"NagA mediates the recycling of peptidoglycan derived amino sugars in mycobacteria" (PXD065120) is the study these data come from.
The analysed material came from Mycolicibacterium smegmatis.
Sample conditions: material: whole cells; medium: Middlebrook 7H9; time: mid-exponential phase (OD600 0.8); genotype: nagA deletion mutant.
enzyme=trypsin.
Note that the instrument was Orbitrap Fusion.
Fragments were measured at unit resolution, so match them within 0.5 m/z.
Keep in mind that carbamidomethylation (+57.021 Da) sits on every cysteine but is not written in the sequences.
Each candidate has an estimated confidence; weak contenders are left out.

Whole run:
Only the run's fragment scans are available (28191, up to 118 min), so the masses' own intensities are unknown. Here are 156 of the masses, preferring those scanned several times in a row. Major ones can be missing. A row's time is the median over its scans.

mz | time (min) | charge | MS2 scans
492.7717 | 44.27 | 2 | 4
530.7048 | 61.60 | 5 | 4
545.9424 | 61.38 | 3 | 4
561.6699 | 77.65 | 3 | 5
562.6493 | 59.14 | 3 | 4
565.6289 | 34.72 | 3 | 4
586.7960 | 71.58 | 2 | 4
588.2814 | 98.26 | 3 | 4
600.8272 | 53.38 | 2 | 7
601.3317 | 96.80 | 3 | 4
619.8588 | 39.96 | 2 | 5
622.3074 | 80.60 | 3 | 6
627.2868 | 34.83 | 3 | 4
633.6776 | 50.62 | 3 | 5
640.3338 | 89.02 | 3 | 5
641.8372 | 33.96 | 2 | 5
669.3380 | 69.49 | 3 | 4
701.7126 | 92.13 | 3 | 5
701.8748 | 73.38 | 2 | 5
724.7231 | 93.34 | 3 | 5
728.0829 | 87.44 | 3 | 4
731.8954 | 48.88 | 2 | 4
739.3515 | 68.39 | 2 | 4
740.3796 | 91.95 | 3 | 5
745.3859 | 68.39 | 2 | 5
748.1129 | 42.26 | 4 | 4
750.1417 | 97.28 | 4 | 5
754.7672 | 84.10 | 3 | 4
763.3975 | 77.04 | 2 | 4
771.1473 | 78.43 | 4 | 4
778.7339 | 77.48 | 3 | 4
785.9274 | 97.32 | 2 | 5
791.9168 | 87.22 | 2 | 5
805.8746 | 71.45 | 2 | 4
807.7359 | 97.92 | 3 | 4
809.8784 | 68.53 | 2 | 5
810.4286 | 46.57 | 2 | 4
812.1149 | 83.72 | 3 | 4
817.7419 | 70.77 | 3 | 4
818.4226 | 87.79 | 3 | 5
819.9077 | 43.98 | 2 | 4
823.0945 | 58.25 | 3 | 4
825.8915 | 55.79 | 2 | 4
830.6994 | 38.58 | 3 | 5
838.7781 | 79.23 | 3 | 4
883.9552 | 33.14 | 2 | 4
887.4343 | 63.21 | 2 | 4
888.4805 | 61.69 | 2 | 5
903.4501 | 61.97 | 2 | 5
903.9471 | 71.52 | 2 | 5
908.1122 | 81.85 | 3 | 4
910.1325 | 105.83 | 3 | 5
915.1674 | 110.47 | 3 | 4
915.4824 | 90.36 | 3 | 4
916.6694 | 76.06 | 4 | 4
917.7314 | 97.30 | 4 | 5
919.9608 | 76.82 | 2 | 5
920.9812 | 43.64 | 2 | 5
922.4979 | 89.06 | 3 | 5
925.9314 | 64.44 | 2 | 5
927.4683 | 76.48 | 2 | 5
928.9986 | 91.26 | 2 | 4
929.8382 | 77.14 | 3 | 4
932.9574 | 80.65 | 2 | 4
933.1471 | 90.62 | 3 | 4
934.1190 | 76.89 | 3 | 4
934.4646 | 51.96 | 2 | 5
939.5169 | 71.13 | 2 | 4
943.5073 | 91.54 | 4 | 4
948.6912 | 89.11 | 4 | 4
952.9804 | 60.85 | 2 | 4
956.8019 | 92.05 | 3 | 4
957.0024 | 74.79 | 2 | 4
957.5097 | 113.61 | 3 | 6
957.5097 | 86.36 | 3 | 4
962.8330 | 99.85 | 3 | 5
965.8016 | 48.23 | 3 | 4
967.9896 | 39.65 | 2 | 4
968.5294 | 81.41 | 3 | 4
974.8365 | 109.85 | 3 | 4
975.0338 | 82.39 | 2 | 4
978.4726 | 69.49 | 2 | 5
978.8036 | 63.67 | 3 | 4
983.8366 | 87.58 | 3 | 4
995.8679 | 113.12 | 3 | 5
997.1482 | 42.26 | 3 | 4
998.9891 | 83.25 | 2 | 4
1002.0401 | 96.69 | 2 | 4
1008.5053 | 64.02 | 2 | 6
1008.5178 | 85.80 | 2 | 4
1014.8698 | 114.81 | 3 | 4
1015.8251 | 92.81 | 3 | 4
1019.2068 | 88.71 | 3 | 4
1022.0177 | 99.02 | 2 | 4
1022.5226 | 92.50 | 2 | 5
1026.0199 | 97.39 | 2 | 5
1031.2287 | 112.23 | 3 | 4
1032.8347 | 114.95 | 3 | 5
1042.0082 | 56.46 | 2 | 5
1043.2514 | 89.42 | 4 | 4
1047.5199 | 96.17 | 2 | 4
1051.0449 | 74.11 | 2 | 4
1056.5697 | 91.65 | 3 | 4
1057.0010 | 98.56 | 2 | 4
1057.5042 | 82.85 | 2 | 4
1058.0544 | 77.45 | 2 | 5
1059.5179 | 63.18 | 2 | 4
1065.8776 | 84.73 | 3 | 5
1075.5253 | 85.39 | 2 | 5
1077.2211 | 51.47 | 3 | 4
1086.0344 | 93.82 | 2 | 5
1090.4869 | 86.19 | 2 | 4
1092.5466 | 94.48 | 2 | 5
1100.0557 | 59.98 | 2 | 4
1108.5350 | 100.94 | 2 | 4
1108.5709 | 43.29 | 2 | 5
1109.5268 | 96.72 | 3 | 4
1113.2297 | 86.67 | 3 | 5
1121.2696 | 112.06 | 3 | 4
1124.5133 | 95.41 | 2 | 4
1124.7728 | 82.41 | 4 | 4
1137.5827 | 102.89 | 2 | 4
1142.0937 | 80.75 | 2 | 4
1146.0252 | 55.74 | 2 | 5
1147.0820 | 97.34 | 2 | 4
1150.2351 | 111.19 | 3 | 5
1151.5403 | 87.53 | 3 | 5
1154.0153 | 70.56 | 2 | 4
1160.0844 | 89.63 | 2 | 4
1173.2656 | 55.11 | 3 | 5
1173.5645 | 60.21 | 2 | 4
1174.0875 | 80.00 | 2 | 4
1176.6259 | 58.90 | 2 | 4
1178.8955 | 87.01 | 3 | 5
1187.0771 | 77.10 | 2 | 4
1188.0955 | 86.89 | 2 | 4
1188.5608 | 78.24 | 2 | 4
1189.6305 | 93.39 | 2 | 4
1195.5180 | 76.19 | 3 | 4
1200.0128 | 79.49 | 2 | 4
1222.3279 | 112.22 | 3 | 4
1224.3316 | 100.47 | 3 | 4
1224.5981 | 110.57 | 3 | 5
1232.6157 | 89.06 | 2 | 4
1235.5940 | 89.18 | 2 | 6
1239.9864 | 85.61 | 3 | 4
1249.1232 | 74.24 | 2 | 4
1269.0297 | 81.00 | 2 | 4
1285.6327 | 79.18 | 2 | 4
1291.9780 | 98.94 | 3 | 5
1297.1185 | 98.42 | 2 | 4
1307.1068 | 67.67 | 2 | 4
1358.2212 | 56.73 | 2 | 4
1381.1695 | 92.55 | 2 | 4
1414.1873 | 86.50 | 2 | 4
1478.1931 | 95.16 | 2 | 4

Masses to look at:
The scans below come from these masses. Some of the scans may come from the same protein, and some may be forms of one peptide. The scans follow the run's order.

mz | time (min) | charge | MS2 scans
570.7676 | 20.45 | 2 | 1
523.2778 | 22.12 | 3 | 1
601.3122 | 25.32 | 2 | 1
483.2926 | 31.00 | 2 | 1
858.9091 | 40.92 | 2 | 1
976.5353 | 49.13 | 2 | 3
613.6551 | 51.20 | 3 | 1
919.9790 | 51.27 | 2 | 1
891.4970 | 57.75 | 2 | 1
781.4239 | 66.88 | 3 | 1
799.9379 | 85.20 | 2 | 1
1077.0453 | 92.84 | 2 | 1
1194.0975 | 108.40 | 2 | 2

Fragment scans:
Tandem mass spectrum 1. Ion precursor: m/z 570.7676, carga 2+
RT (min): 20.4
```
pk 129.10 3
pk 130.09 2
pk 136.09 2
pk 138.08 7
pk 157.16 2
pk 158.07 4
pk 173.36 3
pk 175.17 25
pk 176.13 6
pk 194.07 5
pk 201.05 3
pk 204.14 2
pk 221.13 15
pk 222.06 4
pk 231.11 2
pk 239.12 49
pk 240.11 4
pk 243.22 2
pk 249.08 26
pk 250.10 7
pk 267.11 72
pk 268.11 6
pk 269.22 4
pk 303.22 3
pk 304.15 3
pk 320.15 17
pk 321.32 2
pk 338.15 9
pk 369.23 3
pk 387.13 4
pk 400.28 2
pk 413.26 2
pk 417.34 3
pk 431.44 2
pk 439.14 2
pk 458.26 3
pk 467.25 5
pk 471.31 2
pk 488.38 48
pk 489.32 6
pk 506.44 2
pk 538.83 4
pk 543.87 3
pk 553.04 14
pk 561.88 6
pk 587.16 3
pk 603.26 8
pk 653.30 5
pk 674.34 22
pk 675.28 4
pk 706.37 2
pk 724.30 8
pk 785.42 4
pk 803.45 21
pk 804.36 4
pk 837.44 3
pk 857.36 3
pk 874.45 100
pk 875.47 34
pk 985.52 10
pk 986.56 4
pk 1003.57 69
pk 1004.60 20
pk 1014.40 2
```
Putative IDs:
  HEAEADAIER, 99%
Source protein: DNA-directed RNA polymerase subunit beta' (rpoC, A0QS66)
Assignments: 157.16 = y1-H2O | 158.07 = y1-NH3 | 175.17 = y1 | 239.12 = a2 | 249.08 = b2-H2O | 267.11 = b2 | 304.15 = y2 | 320.15 = b3-H2O | 338.15 = b3 | 400.28 = y3-NH3 | 417.34 = y3 | 439.14 = a4 | 467.25 = b4 | 471.31 = y4-NH3 | 488.38 = y4 | 489.32 = y4 13C | 561.88 = p-H2O++ | 603.26 = y5 | 653.30 = b6 | 674.34 = y6 | 675.28 = y6 13C | 706.37 = b7-H2O | 724.30 = b7 | 785.42 = y7-H2O | 803.45 = y7 | 804.36 = y7 13C | 837.44 = b8 | 857.36 = y8-NH3 | 874.45 = y8 | 875.47 = y8 13C | 985.52 = y9-H2O | 1003.57 = y9 | 1004.60 = y9 13C

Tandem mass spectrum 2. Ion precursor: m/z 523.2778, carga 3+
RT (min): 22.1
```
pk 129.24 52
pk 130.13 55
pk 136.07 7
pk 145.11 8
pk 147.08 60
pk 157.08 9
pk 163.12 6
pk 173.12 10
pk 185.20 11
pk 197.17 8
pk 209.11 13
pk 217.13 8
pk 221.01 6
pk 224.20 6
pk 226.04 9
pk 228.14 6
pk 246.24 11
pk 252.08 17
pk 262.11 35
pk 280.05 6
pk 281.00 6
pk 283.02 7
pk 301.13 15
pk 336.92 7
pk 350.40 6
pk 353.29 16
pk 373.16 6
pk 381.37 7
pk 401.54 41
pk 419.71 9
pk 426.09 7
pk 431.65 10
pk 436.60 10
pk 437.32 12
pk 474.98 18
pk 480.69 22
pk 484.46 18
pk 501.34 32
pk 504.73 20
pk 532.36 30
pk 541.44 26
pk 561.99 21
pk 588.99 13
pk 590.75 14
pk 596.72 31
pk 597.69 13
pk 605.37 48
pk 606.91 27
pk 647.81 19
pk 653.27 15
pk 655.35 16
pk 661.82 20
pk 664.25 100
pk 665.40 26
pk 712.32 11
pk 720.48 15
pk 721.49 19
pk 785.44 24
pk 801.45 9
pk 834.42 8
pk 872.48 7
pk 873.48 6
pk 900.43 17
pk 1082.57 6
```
Putative IDs:
  GALNHTERNESLVK, 99%
Source protein: DNA-directed RNA polymerase subunit beta' (rpoC, A0QS66)
Assignments: 129.24 = b2 or y1-H2O | 130.13 = y1-NH3 | 147.08 = y1 | 228.14 = y2-H2O | 246.24 = y2 | 353.29 = b7-H2O++ or y9-H2O+++ | 480.69 = y12+++ | 561.99 = b10++ | 605.37 = b11++ | 606.91 = y10++ | 661.82 = b12++ | 664.25 = y11++ | 720.48 = y12++

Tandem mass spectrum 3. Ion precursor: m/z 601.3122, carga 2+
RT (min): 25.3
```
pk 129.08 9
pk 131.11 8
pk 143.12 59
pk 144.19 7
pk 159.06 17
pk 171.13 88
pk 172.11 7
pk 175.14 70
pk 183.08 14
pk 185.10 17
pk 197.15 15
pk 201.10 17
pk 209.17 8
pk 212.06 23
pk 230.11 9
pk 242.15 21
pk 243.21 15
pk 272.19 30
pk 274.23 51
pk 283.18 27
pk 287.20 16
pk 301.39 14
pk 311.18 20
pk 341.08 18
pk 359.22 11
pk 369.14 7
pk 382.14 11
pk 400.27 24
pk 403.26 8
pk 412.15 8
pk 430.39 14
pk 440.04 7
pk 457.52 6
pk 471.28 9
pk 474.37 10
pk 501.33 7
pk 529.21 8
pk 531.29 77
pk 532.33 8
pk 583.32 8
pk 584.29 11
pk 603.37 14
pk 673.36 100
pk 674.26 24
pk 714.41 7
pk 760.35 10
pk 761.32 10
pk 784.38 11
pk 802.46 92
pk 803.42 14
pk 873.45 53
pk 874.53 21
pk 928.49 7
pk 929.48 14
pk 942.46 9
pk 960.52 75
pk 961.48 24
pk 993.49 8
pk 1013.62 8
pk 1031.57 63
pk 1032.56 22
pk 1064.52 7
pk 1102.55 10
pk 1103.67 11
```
Putative IDs:
  VAASAEAAGAEVR, 99%
Source protein: Flavodoxin/nitric oxide synthase (MSMEI_2315, I7FB67)
Assignments: 143.12 = a2 | 171.13 = b2 | 175.14 = y1 | 242.15 = b3 | 274.23 = y2 | 311.18 = b4-H2O | 382.14 = b5-H2O | 400.27 = b5 | 403.26 = y3 | 474.37 = y4 | 501.33 = a6 | 529.21 = b6 | 531.29 = y5 | 532.33 = y5 13C | 673.36 = y7 | 674.26 = y7 13C | 784.38 = y8-H2O | 802.46 = y8 | 803.42 = y8 13C | 873.45 = y9 | 874.53 = y9 13C | 928.49 = b11 | 942.46 = y10-H2O | 960.52 = y10 | 961.48 = y10 13C | 1013.62 = y11-H2O | 1031.57 = y11 | 1032.56 = y11 13C | 1102.55 = y12

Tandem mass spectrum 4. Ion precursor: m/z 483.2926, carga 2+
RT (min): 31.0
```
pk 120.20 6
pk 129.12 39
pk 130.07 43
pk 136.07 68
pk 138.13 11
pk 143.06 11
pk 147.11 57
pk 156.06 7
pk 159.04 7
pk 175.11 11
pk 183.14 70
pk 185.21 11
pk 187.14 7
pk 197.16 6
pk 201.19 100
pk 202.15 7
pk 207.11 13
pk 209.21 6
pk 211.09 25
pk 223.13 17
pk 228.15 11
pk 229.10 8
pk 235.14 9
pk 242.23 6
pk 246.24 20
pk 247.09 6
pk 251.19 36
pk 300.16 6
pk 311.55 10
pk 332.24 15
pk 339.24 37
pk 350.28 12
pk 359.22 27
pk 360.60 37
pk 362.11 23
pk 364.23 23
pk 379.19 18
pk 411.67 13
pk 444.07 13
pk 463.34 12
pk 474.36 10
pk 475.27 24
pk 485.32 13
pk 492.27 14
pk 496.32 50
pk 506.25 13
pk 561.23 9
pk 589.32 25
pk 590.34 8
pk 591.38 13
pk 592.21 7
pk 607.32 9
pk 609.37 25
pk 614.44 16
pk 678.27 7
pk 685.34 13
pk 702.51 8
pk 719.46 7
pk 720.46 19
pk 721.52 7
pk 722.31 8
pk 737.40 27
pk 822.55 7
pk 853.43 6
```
Putative IDs:
  EVQIHLVK, 99%
Source protein: DNA-directed RNA polymerase subunit beta' (rpoC, A0QS66)
Assignments: 129.12 = y1-H2O | 130.07 = y1-NH3 | 147.11 = y1 | 201.19 = a2 | 211.09 = b2-H2O | 228.15 = y2-H2O | 246.24 = y2 | 339.24 = b3-H2O | 359.22 = y3 | 360.60 = b6++ | 474.36 = p-H2O++ | 496.32 = y4 | 589.32 = b5-H2O | 607.32 = b5 | 609.37 = y5 | 702.51 = b6-H2O | 719.46 = y6-H2O | 720.46 = b6 or y6-NH3 | 737.40 = y6

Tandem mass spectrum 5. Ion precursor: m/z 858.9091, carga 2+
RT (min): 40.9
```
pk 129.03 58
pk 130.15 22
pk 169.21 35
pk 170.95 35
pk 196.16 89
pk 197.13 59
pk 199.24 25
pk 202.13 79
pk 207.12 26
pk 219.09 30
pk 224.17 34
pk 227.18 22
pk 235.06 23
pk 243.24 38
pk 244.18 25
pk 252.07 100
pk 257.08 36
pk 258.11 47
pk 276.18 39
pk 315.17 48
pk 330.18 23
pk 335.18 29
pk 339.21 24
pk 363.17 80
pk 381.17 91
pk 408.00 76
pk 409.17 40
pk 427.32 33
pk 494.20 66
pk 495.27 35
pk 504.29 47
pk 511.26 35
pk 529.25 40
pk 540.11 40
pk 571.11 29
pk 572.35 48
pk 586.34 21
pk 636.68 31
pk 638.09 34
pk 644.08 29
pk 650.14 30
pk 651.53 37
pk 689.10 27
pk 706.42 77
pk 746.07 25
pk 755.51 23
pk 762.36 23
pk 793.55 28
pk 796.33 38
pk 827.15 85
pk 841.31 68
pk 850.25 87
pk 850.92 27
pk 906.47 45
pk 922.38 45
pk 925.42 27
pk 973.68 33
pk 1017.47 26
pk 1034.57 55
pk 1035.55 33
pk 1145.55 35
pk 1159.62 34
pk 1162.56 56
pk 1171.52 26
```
Putative IDs:
  HNELSTLEAEM[Oxidation]AVEK, 99%
Source protein: DNA-directed RNA polymerase subunit beta' (rpoC, A0QS66)
Assignments: 129.03 = y1-H2O | 224.17 = a2 | 235.06 = b2-NH3 | 252.07 = b2 | 276.18 = y2 | 381.17 = b3 | 494.20 = b4 | 850.25 = p-H2O++ | 922.38 = y8 | 1017.47 = y9-H2O

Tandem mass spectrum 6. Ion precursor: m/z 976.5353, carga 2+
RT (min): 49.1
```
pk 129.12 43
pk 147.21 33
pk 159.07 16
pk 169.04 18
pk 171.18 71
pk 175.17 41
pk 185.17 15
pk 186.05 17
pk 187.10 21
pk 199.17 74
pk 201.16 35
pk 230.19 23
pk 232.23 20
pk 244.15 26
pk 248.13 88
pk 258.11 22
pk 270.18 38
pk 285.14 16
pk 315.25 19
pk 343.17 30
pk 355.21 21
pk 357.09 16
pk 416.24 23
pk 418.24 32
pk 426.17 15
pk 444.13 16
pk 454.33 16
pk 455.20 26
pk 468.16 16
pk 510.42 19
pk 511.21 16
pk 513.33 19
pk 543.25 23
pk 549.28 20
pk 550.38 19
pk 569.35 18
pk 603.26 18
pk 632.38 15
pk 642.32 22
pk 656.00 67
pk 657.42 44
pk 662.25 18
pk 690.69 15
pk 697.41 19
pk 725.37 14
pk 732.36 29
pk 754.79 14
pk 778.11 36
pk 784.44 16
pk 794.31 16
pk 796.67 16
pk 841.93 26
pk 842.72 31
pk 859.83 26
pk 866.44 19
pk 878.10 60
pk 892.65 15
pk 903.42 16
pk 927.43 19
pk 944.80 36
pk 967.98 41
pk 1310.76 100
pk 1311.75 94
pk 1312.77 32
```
Putative IDs:
  VVAEGGEPAAGRPVLMGITK, 99%
Source protein: DNA-directed RNA polymerase subunit beta' (rpoC, A0QS66)
Assignments: 129.12 = y1-H2O | 147.21 = y1 | 171.18 = a2 | 199.17 = b2 | 230.19 = y2-H2O | 248.13 = y2 | 270.18 = b3 | 343.17 = y3-H2O | 418.24 = y4 | 513.33 = b6 | 549.28 = y5 | 642.32 = b7 | 656.00 = y13++ | 662.25 = y6 | 841.93 = y17++ | 1310.76 = y13 | 1311.75 = y13 13C

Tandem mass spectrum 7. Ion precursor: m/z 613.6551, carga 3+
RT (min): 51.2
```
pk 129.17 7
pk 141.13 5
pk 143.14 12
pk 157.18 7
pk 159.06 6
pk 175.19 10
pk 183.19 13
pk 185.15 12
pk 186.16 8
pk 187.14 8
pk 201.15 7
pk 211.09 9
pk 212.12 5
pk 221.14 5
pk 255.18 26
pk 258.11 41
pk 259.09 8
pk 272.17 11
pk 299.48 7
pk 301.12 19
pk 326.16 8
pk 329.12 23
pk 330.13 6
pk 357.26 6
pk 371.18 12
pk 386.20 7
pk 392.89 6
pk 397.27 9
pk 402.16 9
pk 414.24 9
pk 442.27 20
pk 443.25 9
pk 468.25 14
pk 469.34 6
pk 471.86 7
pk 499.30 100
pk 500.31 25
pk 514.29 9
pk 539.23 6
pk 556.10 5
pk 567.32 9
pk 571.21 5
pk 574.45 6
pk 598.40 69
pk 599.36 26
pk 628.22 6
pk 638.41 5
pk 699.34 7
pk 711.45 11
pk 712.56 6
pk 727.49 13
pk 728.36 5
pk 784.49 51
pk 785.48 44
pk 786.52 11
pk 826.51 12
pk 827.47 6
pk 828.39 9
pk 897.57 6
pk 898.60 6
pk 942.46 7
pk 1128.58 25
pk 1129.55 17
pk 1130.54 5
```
Putative IDs:
  TFHQGGVTGGADIVGGLPR, 99%
Source protein: DNA-directed RNA polymerase subunit beta' (rpoC, A0QS66)
Assignments: 157.18 = y1-H2O | 175.19 = y1 | 221.14 = a2 | 255.18 = y2-NH3 | 258.11 = b4++ | 272.17 = y2 | 386.20 = b3 | 442.27 = y4 | 471.86 = b10++ | 499.30 = y5 | 500.31 = y5 13C | 514.29 = b4 | 571.21 = b5 | 598.40 = y6 | 599.36 = y6 13C | 628.22 = b6 | 711.45 = y7 | 712.56 = y7 13C | 727.49 = y16++ or b7 | 784.49 = b17++ | 826.51 = y8 | 827.47 = y8 13C | 828.39 = b8 | 897.57 = y9 | 942.46 = b10 | 1128.58 = b12 | 1129.55 = b12 13C

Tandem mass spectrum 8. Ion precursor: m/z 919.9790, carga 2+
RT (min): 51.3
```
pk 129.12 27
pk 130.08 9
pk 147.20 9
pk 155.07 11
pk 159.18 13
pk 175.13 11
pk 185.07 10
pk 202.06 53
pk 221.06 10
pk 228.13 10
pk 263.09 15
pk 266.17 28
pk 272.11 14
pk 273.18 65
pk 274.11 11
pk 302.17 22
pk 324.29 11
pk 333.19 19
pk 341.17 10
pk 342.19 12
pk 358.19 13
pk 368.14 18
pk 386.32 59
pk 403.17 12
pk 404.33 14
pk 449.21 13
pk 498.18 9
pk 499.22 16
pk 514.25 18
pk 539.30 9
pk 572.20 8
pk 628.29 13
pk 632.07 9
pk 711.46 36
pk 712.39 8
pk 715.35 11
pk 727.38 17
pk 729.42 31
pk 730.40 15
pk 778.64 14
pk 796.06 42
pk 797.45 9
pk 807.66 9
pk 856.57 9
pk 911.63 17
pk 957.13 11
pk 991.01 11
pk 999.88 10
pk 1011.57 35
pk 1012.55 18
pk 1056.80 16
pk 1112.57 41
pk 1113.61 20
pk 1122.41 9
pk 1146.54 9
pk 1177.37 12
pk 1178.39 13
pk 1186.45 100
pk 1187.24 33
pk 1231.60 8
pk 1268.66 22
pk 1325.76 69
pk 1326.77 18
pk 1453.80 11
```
Same neutral mass as scan 7, in a different charge state and at about the same time. Recurring here: scan 7's b3, b4, b6, y1, y2, y5 and y7.
Putative IDs:
  TFHQGGVTGGADIVGGLPR, 99%
Source protein: DNA-directed RNA polymerase subunit beta' (rpoC, A0QS66)
Assignments: 175.13 = y1 | 221.06 = a2 | 272.11 = y2 | 358.19 = a3 | 368.14 = b3-H2O | 386.32 = b3 | 449.21 = y9++ | 499.22 = y5 | 514.25 = b4 | 628.29 = b6 | 711.46 = y7 | 712.39 = y7 13C | 727.38 = b7 | 796.06 = y17++ | 1011.57 = y11 | 1012.55 = y11 13C | 1112.57 = y12 | 1113.61 = y12 13C | 1268.66 = y14 | 1325.76 = y15 | 1326.77 = y15 13C | 1453.80 = y16

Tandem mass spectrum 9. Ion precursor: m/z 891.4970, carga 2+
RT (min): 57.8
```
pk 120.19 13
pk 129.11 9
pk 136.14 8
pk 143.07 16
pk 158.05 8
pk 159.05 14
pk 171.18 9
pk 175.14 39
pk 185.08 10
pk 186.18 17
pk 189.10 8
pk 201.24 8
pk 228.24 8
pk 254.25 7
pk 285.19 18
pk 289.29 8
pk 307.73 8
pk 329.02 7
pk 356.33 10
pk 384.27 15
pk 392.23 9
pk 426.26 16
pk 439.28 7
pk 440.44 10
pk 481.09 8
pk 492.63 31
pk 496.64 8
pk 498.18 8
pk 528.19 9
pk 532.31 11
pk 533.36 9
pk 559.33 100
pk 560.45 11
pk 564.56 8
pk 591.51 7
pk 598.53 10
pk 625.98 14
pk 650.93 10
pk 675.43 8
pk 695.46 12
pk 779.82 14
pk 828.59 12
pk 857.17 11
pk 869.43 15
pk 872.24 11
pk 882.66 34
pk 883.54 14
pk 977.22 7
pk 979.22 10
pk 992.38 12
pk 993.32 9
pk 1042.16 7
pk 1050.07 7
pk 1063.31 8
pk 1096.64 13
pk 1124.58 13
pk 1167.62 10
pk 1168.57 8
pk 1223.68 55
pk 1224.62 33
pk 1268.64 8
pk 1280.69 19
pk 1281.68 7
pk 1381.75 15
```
Putative IDs:
  GINVTLAERGPDGTLIR, 99%
Source protein: DNA-directed RNA polymerase subunit beta' (rpoC, A0QS66)
Assignments: 143.07 = a2 | 158.05 = y1-NH3 | 171.18 = b2 | 175.14 = y1 | 285.19 = b3 | 356.33 = a4 | 384.27 = b4 | 492.63 = y9++ | 559.33 = y5 | 560.45 = y5 13C | 598.53 = b6 | 828.59 = y8 | 882.66 = p-H2O++ | 1096.64 = y10-NH3 | 1167.62 = y11-NH3 | 1168.57 = y11-NH3 13C | 1223.68 = b12 | 1224.62 = b12 13C | 1280.69 = b13 | 1281.68 = b13 13C | 1381.75 = b14

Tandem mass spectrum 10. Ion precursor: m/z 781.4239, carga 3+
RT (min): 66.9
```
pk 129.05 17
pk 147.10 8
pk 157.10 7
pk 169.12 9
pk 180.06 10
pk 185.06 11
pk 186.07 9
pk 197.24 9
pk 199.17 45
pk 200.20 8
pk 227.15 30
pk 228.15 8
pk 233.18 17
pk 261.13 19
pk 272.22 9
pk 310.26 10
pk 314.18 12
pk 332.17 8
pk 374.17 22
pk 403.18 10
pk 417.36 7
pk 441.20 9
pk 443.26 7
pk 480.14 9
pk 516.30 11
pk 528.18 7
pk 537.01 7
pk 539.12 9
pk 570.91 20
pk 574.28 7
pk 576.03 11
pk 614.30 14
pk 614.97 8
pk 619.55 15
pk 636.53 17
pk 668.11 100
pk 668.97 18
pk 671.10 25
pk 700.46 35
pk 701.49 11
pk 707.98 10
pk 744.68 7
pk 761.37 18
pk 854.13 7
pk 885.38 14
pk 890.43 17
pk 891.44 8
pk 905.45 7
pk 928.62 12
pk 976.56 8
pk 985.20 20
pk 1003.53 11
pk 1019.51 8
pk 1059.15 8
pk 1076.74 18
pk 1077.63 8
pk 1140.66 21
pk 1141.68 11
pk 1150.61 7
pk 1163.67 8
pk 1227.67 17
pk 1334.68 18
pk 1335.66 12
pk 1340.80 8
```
Putative IDs:
  ILM[Oxidation]LSSNNILSPASGKPLAM[Oxidation]PR, 90%
Source protein: DNA-directed RNA polymerase subunit beta' (rpoC, A0QS66)
Assignments: 157.10 = y1-H2O | 199.17 = a2 | 227.15 = b2 | 272.22 = y2 | 374.17 = b3 | 443.26 = y8++ | 570.91 = y11++ | 574.28 = b5 | 614.30 = y12++ | 619.55 = y18+++ | 671.10 = y13++ | 700.46 = y6 | 701.49 = y6 13C | 885.38 = y8 or y17++ | 928.62 = y18++ | 985.20 = y19++ | 1140.66 = y11 | 1141.68 = y11 13C | 1227.67 = y12 | 1340.80 = y13

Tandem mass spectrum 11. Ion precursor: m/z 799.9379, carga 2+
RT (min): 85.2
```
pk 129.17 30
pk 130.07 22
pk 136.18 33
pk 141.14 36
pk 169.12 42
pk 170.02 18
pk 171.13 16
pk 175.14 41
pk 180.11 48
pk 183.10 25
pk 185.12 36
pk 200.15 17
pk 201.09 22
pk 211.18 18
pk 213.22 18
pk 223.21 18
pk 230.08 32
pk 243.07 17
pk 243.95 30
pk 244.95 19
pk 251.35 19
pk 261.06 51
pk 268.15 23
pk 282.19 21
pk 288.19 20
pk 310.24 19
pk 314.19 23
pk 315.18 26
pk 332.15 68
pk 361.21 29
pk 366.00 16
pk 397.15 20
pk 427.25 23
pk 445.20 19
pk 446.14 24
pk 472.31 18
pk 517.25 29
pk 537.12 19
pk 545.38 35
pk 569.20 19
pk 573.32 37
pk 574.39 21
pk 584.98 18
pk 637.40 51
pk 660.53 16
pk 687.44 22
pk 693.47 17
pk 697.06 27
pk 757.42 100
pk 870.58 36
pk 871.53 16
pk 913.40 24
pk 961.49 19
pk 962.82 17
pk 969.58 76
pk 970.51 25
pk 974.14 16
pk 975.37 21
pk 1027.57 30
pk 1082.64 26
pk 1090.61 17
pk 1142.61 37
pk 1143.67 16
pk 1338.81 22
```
Putative IDs:
  LM[Oxidation]ALELFKPFVM[Oxidation]K, 99%
Source protein: DNA-directed RNA polymerase subunit beta' (rpoC, A0QS66)
Assignments: 129.17 = y1-H2O | 243.07 = b2-H2O | 261.06 = b2 | 314.19 = b3-H2O | 332.15 = b3 | 427.25 = b4-H2O | 445.20 = b4 | 637.40 = y5 | 687.44 = b6 | 1338.81 = y11

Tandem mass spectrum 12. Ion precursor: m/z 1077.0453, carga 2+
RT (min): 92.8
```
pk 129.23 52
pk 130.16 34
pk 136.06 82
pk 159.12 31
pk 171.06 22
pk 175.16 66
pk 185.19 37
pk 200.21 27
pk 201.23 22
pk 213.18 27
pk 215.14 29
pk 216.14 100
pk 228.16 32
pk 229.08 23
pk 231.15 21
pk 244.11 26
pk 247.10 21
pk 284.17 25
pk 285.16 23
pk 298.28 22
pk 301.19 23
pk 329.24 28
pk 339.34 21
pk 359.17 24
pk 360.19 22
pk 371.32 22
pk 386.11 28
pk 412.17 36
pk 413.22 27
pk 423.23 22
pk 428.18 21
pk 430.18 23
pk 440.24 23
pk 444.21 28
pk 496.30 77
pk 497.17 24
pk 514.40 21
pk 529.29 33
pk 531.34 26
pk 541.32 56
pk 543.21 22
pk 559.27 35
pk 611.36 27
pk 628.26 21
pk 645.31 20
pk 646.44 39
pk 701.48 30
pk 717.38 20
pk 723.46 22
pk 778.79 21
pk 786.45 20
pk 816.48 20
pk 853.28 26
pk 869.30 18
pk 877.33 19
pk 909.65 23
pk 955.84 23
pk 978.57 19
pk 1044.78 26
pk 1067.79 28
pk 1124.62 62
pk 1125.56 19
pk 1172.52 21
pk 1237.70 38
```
Putative IDs:
  TNITEIDEITNNALDHLAR, 99%
Source protein: Flavodoxin/nitric oxide synthase (MSMEI_2315, I7FB67)
Assignments: 175.16 = y1 | 216.14 = b2 | 228.16 = y2-H2O | 301.19 = a3 | 329.24 = b3 | 359.17 = y3 | 412.17 = b4-H2O | 430.18 = b4 | 496.30 = y4 | 497.17 = y4 13C | 531.34 = a5 | 541.32 = b5-H2O | 559.27 = b5 | 611.36 = y5 | 909.65 = y8 | 1124.62 = y10 | 1125.56 = y10 13C | 1237.70 = y11

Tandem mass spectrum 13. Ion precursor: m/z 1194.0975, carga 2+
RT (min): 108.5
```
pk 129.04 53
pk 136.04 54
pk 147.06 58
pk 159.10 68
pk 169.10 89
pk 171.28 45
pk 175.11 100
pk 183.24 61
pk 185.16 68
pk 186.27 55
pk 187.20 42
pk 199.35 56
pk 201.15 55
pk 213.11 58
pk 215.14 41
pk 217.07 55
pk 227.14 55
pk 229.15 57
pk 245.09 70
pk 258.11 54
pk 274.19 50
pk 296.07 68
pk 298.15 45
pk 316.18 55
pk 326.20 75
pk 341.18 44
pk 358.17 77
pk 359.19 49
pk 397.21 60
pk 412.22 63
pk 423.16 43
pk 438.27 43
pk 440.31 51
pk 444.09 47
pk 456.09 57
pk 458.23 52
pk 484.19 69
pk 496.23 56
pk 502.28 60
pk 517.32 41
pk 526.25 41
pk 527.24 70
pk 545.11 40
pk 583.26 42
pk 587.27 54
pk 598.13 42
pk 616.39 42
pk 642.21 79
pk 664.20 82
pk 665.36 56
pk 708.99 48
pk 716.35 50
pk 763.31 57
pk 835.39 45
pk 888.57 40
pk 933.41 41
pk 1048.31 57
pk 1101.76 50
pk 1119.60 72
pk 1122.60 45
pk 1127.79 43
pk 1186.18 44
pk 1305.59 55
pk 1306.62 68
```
Putative IDs:
  DLPAATGEDIVWADAVVFGSPTR, 99%
Source protein: Flavodoxin/nitric oxide synthase (MSMEI_2315, I7FB67)
Assignments: 159.10 = W immonium | 175.11 = y1 | 201.15 = a2 | 229.15 = b2 | 298.15 = a3 | 326.20 = b3 | 397.21 = b4 | 517.32 = y5 | 664.20 = y6 | 763.31 = y7 | 933.41 = y9 | 1119.60 = y11 | 1305.59 = y12

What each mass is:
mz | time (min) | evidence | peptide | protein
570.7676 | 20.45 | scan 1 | HEAEADAIER | rpoC
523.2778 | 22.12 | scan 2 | GALNHTERNESLVK | rpoC
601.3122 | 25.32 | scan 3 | VAASAEAAGAEVR | Flavodoxin/nitric oxide synthase (I7FB67)
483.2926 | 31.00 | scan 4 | EVQIHLVK | rpoC
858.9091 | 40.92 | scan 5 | HNELSTLEAEM[Oxidation]AVEK | rpoC
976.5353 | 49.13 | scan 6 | VVAEGGEPAAGRPVLMGITK | rpoC
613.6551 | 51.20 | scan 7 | TFHQGGVTGGADIVGGLPR | rpoC
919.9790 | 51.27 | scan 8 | TFHQGGVTGGADIVGGLPR | rpoC
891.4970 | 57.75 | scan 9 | GINVTLAERGPDGTLIR | rpoC
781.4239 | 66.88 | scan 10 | ILM[Oxidation]LSSNNILSPASGKPLAM[Oxidation]PR | rpoC
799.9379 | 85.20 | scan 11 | LM[Oxidation]ALELFKPFVM[Oxidation]K | rpoC
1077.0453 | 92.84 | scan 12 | TNITEIDEITNNALDHLAR | Flavodoxin/nitric oxide synthase (I7FB67)
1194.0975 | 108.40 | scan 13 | DLPAATGEDIVWADAVVFGSPTR | Flavodoxin/nitric oxide synthase (I7FB67)

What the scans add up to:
- Scans 1, 2, 4, 5, 6, 7, 8, 9, 10 and 11: 9 peptides of DNA-directed RNA polymerase subunit beta' (rpoC, A0QS66). These scans cover residues 145-159, 446-458, 557-578, 748-757, 762-775, 895-911, 1013-1031, 1130-1137 and 1194-1213 of its 1317 residues.
- Scans 3, 12 and 13: 3 peptides of Flavodoxin/nitric oxide synthase (MSMEI_2315, I7FB67). These scans cover residues 26-38, 66-88 and 174-192 of its 203 residues.